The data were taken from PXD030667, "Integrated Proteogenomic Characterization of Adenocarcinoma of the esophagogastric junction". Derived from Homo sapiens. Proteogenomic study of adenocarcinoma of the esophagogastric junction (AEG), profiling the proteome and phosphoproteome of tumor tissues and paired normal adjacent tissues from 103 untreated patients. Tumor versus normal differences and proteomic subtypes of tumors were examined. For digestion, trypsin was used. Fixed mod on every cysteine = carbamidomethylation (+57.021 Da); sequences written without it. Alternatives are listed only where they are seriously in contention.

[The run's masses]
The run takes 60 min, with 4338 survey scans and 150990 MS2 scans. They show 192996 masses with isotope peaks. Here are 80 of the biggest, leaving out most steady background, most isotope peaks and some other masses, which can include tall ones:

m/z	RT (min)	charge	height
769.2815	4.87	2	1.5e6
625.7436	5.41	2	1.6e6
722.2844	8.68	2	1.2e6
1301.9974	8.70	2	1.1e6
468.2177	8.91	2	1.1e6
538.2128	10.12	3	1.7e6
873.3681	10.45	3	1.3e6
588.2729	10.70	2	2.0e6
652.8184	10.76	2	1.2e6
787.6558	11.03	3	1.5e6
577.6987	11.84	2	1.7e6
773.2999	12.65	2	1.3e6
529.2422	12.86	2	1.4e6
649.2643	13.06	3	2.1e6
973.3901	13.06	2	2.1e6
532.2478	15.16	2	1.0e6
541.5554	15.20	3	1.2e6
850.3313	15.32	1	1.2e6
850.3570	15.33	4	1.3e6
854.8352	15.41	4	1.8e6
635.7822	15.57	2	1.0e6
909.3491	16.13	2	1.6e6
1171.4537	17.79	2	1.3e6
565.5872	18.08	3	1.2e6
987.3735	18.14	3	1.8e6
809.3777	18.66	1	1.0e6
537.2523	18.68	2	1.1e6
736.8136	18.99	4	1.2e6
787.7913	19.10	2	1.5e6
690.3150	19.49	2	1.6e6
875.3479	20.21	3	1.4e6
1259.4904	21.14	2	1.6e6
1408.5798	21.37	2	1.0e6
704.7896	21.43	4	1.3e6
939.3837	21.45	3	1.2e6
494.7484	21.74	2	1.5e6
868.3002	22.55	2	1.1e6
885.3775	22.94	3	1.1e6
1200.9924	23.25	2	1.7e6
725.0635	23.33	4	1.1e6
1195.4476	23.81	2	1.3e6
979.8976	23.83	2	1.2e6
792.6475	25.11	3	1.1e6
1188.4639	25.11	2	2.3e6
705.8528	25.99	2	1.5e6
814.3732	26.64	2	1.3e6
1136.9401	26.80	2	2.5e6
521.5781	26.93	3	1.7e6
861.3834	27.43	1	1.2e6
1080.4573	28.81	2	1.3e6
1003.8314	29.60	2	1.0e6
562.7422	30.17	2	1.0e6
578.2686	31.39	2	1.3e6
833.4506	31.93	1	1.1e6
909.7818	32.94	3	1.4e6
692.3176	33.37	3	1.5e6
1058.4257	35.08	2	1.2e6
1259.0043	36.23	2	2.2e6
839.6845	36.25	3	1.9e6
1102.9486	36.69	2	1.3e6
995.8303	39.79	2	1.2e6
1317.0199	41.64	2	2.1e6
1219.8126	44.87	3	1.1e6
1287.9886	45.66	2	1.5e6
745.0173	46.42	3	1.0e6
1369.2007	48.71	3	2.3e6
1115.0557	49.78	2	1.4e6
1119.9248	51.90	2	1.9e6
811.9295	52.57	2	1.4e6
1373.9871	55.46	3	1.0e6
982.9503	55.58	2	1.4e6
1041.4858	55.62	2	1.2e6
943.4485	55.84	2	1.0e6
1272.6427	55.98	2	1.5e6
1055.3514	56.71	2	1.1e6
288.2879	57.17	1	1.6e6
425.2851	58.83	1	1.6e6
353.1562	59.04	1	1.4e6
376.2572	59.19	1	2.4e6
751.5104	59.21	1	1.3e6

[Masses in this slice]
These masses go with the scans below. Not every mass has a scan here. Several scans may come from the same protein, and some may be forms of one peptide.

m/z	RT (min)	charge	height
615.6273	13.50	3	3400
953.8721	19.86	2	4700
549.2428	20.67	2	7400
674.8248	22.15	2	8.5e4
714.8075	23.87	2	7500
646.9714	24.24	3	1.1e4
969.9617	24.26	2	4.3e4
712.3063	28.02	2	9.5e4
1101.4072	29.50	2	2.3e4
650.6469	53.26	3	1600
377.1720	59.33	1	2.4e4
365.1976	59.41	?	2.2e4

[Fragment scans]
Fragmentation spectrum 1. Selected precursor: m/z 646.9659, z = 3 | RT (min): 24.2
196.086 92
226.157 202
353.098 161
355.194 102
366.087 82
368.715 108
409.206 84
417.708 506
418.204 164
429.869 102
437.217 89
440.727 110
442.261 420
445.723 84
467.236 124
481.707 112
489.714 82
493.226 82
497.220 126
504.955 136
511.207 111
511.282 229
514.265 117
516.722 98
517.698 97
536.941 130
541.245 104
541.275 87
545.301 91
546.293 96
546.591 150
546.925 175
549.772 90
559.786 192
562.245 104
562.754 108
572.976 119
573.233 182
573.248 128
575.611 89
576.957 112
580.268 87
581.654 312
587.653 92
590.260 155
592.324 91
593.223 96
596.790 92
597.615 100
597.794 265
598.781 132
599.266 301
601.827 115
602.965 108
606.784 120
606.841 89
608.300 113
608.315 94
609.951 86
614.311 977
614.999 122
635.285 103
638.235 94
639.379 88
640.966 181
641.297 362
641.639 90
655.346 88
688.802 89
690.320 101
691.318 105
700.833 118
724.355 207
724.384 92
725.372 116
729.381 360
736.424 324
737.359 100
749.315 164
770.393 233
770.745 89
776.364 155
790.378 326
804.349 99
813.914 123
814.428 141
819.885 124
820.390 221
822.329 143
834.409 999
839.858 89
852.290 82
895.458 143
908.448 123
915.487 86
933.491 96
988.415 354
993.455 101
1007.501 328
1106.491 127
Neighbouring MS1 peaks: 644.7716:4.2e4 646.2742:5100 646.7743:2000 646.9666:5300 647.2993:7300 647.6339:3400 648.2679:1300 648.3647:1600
What it could be:
1. [Acetyl]-ATSPQKS[Phospho]PSVPKS[Phospho]PTPK, 0.65
2. [Acetyl]-ATSPQKSPS[Phospho]VPKS[Phospho]PTPK, 0.25
3. [Acetyl]-ATS[Phospho]PQKSPSVPKS[Phospho]PTPK, 0.05
Peaks accounted for, assuming the first: 442.261 [y4]; 737.359 [y6]; 834.409 [y7]; 417.708 [y7^2]; 933.491 [y8]; 467.236 [y8^2]; 546.591 [y14^3]; 655.346 [b6]; 822.329 [b7]; 749.315 [b13^2]; 511.282 [y5-H3PO4]; 639.379 [y6-H3PO4]; 736.424 [y7-H3PO4]; 368.715 [y7-H3PO4^2]; 915.487 [y8-H2O]; 770.393 [y14-H3PO4^2]; 813.914 [y15-H3PO4^2]; 724.355 [b7-H3PO4]; 908.448 [b9-H3PO4]; 988.415 [b9-H2O]; 1007.501 [b10-H3PO4]; 839.858 [b15-NH3^2]; 614.311 [precursor-H3PO4^3]; 640.966 [precursor-H2O^3]; 641.297 [precursor-NH3^3]; 546.925 [y14^3 M+1]

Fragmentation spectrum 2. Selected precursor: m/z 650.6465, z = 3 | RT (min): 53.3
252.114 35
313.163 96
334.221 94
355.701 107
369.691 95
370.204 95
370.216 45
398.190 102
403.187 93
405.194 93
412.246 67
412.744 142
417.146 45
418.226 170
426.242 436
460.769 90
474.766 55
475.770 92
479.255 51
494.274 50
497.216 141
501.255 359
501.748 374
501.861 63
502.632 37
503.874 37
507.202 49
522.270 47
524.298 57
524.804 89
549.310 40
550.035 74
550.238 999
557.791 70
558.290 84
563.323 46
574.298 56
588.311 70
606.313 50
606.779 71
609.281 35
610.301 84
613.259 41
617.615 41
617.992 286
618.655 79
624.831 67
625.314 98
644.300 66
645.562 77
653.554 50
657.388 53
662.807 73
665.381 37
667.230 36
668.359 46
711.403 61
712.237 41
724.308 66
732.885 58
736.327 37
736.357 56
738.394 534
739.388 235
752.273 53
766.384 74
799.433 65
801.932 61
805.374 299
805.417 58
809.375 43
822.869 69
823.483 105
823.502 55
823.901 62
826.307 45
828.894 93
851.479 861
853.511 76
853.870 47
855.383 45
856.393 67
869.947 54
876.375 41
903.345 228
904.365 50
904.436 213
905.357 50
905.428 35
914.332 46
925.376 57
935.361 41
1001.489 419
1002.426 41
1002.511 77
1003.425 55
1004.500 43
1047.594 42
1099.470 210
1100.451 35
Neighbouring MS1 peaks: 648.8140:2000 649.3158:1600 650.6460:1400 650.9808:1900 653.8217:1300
What it could be:
1. LKDHMLIPVS[Phospho]MSELEK, 0.65
2. LKDHMLIPVSMS[Phospho]ELEK, 0.30
Peaks accounted for, assuming the first: 736.357 [y6]; 903.345 [y7]; 1002.426 [y8]; 1099.470 [y9]; 550.238 [y9^2]; 606.779 [y10^2]; 494.274 [b4]; 625.314 [b5]; 313.163 [b5^2]; 738.394 [b6]; 851.479 [b7]; 426.242 [b7^2]; 474.766 [b8^2]; 1047.594 [b9]; 524.298 [b9^2]; 501.255 [y4-NH3]; 805.374 [y7-H3PO4]; 403.187 [y7-H3PO4^2]; 904.436 [y8-H3PO4]; 1001.489 [y9-H3PO4]; 557.791 [y10-H3PO4^2]; 869.947 [y15-H3PO4^2]; 828.894 [b14-H2O^2]; 823.483 [a7]; 617.992 [precursor-H3PO4^3]; 497.216 [int(DHML)]; 558.290 [y10-H3PO4^2 M+1]

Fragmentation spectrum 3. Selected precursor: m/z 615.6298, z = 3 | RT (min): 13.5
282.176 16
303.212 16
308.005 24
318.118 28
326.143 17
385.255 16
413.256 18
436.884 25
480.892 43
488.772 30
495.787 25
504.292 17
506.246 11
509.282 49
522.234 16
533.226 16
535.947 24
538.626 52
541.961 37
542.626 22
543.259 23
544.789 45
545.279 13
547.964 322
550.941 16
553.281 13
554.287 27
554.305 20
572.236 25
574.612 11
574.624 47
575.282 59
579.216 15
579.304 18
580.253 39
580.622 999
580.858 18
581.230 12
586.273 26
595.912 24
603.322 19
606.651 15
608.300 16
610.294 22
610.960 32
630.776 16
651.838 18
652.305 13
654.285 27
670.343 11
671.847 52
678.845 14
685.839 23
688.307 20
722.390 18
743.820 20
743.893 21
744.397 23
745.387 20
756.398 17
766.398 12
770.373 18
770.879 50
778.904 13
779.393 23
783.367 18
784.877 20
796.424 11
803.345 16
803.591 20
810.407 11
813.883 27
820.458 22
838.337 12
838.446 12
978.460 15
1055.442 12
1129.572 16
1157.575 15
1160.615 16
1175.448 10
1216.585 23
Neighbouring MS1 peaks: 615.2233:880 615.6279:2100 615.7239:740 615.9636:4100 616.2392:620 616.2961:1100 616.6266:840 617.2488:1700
What it could be:
1. EKLSPDIMKDAY[Phospho]VQK, 0.50
Peaks accounted for: 688.307 [y5]; 803.345 [y6]; 670.343 [b6]; 1157.575 [b10]; 579.304 [b10^2]; 766.398 [b7-NH3]

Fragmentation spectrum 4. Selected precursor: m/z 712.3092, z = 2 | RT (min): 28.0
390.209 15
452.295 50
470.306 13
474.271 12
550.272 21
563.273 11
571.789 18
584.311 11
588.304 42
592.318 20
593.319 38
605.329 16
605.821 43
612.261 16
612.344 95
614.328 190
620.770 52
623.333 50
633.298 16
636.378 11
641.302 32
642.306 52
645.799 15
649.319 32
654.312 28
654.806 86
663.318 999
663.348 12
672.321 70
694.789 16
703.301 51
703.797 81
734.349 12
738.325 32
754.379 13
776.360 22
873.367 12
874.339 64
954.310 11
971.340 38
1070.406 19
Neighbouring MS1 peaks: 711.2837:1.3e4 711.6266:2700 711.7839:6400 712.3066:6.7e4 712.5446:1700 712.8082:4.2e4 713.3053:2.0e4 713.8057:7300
What it could be: unknown

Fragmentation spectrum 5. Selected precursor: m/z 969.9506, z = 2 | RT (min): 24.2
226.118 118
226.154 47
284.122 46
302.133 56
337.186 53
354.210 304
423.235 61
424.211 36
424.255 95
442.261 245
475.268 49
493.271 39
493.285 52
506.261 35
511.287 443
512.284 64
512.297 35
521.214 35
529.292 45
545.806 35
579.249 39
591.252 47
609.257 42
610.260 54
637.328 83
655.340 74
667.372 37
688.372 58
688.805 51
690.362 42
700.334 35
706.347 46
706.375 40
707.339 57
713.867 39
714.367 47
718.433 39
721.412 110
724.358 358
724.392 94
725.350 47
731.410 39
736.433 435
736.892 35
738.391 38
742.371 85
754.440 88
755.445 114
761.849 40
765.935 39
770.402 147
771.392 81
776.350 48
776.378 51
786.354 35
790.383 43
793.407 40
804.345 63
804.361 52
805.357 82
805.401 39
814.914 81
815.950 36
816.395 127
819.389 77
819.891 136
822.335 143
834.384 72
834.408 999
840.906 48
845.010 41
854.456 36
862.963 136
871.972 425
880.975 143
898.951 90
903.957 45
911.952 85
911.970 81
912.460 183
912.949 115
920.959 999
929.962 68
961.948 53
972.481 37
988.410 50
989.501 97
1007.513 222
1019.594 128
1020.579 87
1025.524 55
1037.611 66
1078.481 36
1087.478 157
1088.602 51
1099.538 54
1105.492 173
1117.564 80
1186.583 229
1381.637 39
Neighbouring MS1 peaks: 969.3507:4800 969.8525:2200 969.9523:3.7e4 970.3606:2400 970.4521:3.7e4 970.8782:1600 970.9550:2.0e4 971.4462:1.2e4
What it could be:
1. [Acetyl]-ATSPQKS[Phospho]PSVPKS[Phospho]PTPK, 0.90
Peaks accounted for: 442.261 [y4]; 609.257 [y5]; 834.408 [y7]; 1117.564 [y10]; 819.389 [y14^2]; 302.133 [b3]; 655.340 [b6]; 822.335 [b7]; 1105.492 [b10]; 226.154 [y2-H2O]; 424.255 [y4-H2O]; 511.287 [y5-H3PO4]; 591.252 [y5-H2O]; 736.433 [y7-H3PO4]; 816.395 [y7-H2O]; 1019.594 [y10-H3PO4]; 1099.538 [y10-H2O]; 1186.583 [y11-H3PO4]; 761.849 [y13-H2O^2]; 770.402 [y14-H3PO4^2]; 284.122 [b3-H2O]; 637.328 [b6-H2O]; 724.358 [b7-H3PO4]; 988.410 [b9-H2O]; 1007.513 [b10-H3PO4]; 1087.478 [b10-H2O]; 700.334 [b13-H3PO4^2]; 920.959 [precursor-H3PO4^2]; 226.118 [int(PQ)]; 354.210 [int(PQK)]; 819.891 [y14^2 M+1]

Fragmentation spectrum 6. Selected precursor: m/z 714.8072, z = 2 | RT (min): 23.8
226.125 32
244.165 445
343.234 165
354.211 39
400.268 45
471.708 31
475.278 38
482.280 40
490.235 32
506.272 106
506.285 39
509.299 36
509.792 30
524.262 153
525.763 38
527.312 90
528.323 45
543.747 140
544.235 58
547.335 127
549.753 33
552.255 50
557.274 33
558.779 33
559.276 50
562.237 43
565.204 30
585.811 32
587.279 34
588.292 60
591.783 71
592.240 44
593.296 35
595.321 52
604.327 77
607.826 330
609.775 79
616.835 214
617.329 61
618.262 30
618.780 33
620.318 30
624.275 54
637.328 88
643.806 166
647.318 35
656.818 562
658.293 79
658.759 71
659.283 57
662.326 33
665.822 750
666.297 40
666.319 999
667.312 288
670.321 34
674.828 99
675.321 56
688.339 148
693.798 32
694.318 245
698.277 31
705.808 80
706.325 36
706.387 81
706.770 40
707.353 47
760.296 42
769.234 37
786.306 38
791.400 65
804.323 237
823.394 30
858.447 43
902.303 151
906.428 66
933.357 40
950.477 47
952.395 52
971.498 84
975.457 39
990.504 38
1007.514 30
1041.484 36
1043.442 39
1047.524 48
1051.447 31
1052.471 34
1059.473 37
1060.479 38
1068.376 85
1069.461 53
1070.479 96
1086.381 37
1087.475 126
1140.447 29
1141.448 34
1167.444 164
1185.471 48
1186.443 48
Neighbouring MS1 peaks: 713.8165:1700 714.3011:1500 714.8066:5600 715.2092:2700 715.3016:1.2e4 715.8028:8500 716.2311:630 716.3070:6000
What it could be:
1. [Acetyl]-ATS[Phospho]PQKS[Phospho]PSVPK, 0.90
2. [Acetyl]-AT[Phospho]SPQKS[Phospho]PSVPK, 0.05
Peaks accounted for, assuming the first: 244.165 [y2]; 343.234 [y3]; 527.312 [y5]; 694.318 [y6]; 950.477 [y8]; 1047.524 [y9]; 524.262 [y9^2]; 658.293 [y11^2]; 902.303 [b7]; 1086.381 [b9]; 1185.471 [b10]; 509.299 [y5-H2O]; 475.278 [y9-H3PO4^2]; 558.779 [y10-H3PO4^2]; 637.328 [b6-H3PO4]; 804.323 [b7-H3PO4]; 1068.376 [b9-H2O]; 1087.475 [b10-H3PO4]; 1167.444 [b10-H2O]; 544.235 [b10-H3PO4^2]; 665.822 [precursor-H3PO4^2]; 705.808 [precursor-H2O^2]; 354.211 [int(PQK)]; 618.262 [int(PQKS[Phospho]P)]; 666.319 [precursor-H3PO4^2 M+1]

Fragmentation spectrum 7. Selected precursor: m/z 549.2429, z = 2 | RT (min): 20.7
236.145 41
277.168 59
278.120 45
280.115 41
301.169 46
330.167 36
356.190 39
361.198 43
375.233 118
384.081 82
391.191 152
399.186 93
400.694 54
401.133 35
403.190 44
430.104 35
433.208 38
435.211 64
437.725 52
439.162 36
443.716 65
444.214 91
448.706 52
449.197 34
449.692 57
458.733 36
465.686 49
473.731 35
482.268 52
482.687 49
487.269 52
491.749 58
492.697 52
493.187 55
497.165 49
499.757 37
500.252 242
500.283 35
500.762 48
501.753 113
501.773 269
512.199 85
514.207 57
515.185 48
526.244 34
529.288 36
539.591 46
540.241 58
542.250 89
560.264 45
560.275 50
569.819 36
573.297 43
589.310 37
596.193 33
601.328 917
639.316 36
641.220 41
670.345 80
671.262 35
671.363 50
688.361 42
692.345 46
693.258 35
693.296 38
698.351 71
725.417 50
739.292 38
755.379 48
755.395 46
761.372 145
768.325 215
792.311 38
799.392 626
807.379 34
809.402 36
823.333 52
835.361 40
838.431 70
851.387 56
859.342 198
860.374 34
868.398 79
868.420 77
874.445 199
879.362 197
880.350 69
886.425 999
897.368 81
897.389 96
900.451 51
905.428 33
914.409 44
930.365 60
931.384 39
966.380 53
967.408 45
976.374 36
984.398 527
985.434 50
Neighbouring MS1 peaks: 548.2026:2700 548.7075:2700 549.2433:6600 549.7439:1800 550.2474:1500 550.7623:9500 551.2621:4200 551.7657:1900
What it could be:
1. ISES[Phospho]PEVTR, 0.99
Peaks accounted for: 375.233 [y3]; 601.328 [y5]; 301.169 [y5^2]; 768.325 [y6]; 897.368 [y7]; 984.398 [y8]; 492.697 [y8^2]; 330.167 [b3]; 497.165 [b4]; 670.345 [y6-H3PO4]; 799.392 [y7-H3PO4]; 879.362 [y7-H2O]; 880.350 [y7-NH3]; 886.425 [y8-H3PO4]; 966.380 [y8-H2O]; 443.716 [y8-H3PO4^2]; 399.186 [b4-H3PO4]; 500.252 [precursor-H3PO4^2]; 540.241 [precursor-H2O^2]; 384.081 [int(SES[Phospho])]

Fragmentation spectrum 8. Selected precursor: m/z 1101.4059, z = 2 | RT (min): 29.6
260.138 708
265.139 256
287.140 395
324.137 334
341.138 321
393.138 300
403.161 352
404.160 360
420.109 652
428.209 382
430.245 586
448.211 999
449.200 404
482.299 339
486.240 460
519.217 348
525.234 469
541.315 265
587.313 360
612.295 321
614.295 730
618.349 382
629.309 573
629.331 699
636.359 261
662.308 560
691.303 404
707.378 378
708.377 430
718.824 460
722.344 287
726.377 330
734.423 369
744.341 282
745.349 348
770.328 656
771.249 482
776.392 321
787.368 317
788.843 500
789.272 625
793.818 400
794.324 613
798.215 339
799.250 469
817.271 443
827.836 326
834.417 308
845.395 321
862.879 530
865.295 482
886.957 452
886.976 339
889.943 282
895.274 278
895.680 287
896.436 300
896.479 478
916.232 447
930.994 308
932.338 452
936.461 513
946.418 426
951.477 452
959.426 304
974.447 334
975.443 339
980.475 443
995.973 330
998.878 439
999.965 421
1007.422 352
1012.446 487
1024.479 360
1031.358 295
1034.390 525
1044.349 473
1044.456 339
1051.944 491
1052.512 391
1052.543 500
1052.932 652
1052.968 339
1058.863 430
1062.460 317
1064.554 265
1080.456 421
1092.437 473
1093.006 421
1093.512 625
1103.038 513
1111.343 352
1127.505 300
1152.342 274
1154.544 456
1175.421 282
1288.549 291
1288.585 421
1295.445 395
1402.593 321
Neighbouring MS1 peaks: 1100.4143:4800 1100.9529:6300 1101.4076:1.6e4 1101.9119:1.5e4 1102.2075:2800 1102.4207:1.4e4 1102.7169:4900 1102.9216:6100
What it could be:
1. T[Phospho]WDDDSDPESETDPDAQAK, 0.55
2. TWDDDS[Phospho]DPESETDPDAQAK, 0.30
Peaks accounted for, assuming the first: 629.331 [y6]; 744.341 [y7]; 845.395 [y8]; 974.447 [y9]; 1402.593 [y13]; 612.295 [y6-NH3]; 1044.456 [y10-NH3]; 793.818 [y15-H2O^2]; 794.324 [y15-NH3^2]; 817.271 [b7-H3PO4]; 975.443 [y9 M+1]

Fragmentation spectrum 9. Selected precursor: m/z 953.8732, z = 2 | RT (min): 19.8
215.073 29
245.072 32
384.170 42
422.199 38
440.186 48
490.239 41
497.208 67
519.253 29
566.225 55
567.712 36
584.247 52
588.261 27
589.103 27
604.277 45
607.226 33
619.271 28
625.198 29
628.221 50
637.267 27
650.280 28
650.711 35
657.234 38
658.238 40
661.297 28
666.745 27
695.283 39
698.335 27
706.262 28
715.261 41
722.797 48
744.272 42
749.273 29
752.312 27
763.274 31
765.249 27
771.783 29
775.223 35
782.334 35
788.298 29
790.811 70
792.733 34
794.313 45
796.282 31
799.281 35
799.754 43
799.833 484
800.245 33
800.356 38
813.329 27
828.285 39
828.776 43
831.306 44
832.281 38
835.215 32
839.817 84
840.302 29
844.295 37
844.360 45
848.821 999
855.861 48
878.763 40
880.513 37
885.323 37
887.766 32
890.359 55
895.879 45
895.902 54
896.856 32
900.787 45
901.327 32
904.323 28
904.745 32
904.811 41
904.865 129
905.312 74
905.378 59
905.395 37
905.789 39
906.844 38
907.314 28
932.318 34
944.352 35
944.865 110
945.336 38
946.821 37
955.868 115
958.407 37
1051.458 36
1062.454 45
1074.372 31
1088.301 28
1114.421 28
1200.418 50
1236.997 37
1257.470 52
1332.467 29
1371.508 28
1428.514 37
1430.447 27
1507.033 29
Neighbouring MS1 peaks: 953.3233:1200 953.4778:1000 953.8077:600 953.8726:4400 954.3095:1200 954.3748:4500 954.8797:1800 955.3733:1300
What it could be:
1. [Gln->pyro-Glu]-QVPGGGGGGGSGGGGGS[Phospho]GGGGSGGGR, 0.99
Peaks accounted for: 490.239 [y6]; 604.277 [y8]; 661.297 [y9]; 828.285 [y10]; 885.323 [y11]; 1200.418 [y16]; 1257.470 [y17]; 1371.508 [y19]; 1428.514 [y20]; 771.783 [y22^2]; 848.821 [y24^2]; 422.199 [b5]; 650.280 [b9]; 844.360 [y12-H3PO4]; 958.407 [y14-H3PO4]; 637.267 [y19-H3PO4^2]; 706.262 [y20-NH3^2]; 722.797 [y22-H3PO4^2]; 763.274 [y22-NH3^2]; 799.833 [y24-H3PO4^2]; 839.817 [y24-H2O^2]; 840.302 [y24-NH3^2]; 890.359 [b13-H2O]; 904.865 [precursor-H3PO4^2]; 944.865 [precursor-H2O^2]

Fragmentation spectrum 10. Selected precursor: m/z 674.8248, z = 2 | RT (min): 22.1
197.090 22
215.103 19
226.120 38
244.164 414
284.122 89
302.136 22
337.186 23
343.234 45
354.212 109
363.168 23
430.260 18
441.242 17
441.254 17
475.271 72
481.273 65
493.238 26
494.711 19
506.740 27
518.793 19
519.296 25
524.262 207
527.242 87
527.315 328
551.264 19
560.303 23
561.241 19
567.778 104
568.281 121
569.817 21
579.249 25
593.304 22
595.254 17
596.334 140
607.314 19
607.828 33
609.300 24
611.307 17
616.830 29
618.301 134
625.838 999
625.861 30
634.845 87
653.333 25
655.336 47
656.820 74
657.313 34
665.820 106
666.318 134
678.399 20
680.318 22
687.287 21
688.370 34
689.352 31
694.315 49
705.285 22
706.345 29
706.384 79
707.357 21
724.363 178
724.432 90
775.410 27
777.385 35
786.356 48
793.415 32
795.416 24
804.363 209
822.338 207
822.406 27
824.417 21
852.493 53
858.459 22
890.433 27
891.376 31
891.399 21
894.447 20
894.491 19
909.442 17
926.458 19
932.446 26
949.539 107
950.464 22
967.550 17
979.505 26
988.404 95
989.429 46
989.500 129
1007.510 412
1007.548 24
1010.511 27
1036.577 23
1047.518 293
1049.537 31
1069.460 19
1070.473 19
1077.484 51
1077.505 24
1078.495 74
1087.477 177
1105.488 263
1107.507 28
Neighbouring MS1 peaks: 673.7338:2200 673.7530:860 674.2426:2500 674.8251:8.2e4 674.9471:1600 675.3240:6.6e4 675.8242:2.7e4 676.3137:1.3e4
Relative to scan 6, the neutral mass is about 79.96 Da lighter. Recurring here: scan 6's y2, y3, y5, y6, y8, y9 and y9^2. Shifted by that mass, divided by the ion's charge: scan 6's b7 to 822.338, b10 to 1105.488, y11^2 to 618.301.
What it could be:
1. [Acetyl]-ATSPQKS[Phospho]PSVPK, 0.99
Peaks accounted for: 244.164 [y2]; 343.234 [y3]; 430.260 [y4]; 527.315 [y5]; 694.315 [y6]; 822.406 [y7]; 950.464 [y8]; 1047.518 [y9]; 524.262 [y9^2]; 567.778 [y10^2]; 618.301 [y11^2]; 215.103 [b2]; 302.136 [b3]; 527.242 [b5]; 655.336 [b6]; 822.338 [b7]; 1105.488 [b10]; 596.334 [y6-H3PO4]; 724.432 [y7-H3PO4]; 852.493 [y8-H3PO4]; 932.446 [y8-H2O]; 949.539 [y9-H3PO4]; 475.271 [y9-H3PO4^2]; 1036.577 [y10-H3PO4]; 518.793 [y10-H3PO4^2]; 609.300 [y11-H2O^2]; 197.090 [b2-H2O]; 284.122 [b3-H2O]; 724.363 [b7-H3PO4]; 988.404 [b9-H2O]; 494.711 [b9-H2O^2]; 1007.510 [b10-H3PO4]; 1087.477 [b10-H2O]; 625.838 [precursor-H3PO4^2]; 665.820 [precursor-H2O^2]; 666.318 [precursor-NH3^2]; 354.212 [int(PQK)]; 441.242 [int(SPQK)]; 519.296 [y10-H3PO4^2 M+1]; 568.281 [y10^2 M+1]

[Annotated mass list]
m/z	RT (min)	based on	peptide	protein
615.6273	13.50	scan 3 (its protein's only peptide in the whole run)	EKLSPDIMKDAY[Phospho]VQK (only a guess)	TENT5D, if the peptide is right (rests on one peptide)
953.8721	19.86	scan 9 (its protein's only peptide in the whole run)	[Gln->pyro-Glu]-QVPGGGGGGGSGGGGGS[Phospho]GGGGSGGGR	SRP68 (rests on one peptide)
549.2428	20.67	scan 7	ISES[Phospho]PEVTR	PLEKHA4
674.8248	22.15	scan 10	[Acetyl]-ATSPQKS[Phospho]PSVPK	PARVA
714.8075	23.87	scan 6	[Acetyl]-ATS[Phospho]PQKS[Phospho]PSVPK (site uncertain)	PARVA
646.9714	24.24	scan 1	[Acetyl]-ATSPQKS[Phospho]PSVPKS[Phospho]PTPK (site uncertain)	PARVA
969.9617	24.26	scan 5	[Acetyl]-ATSPQKS[Phospho]PSVPKS[Phospho]PTPK	PARVA
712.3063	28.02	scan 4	unassigned	-
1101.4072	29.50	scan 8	T[Phospho]WDDDSDPESETDPDAQAK (site uncertain)	FBXW9
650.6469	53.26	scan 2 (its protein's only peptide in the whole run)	LKDHMLIPVS[Phospho]MSELEK (site uncertain)	DDAH1 (rests on one peptide)
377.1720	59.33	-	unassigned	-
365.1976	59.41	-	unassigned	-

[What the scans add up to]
- Scans 1, 5, 6 and 10: 2 peptides of Alpha-parvin (PARVA, Q9NVD7). These scans cover residues 2-18 of its 372 residues.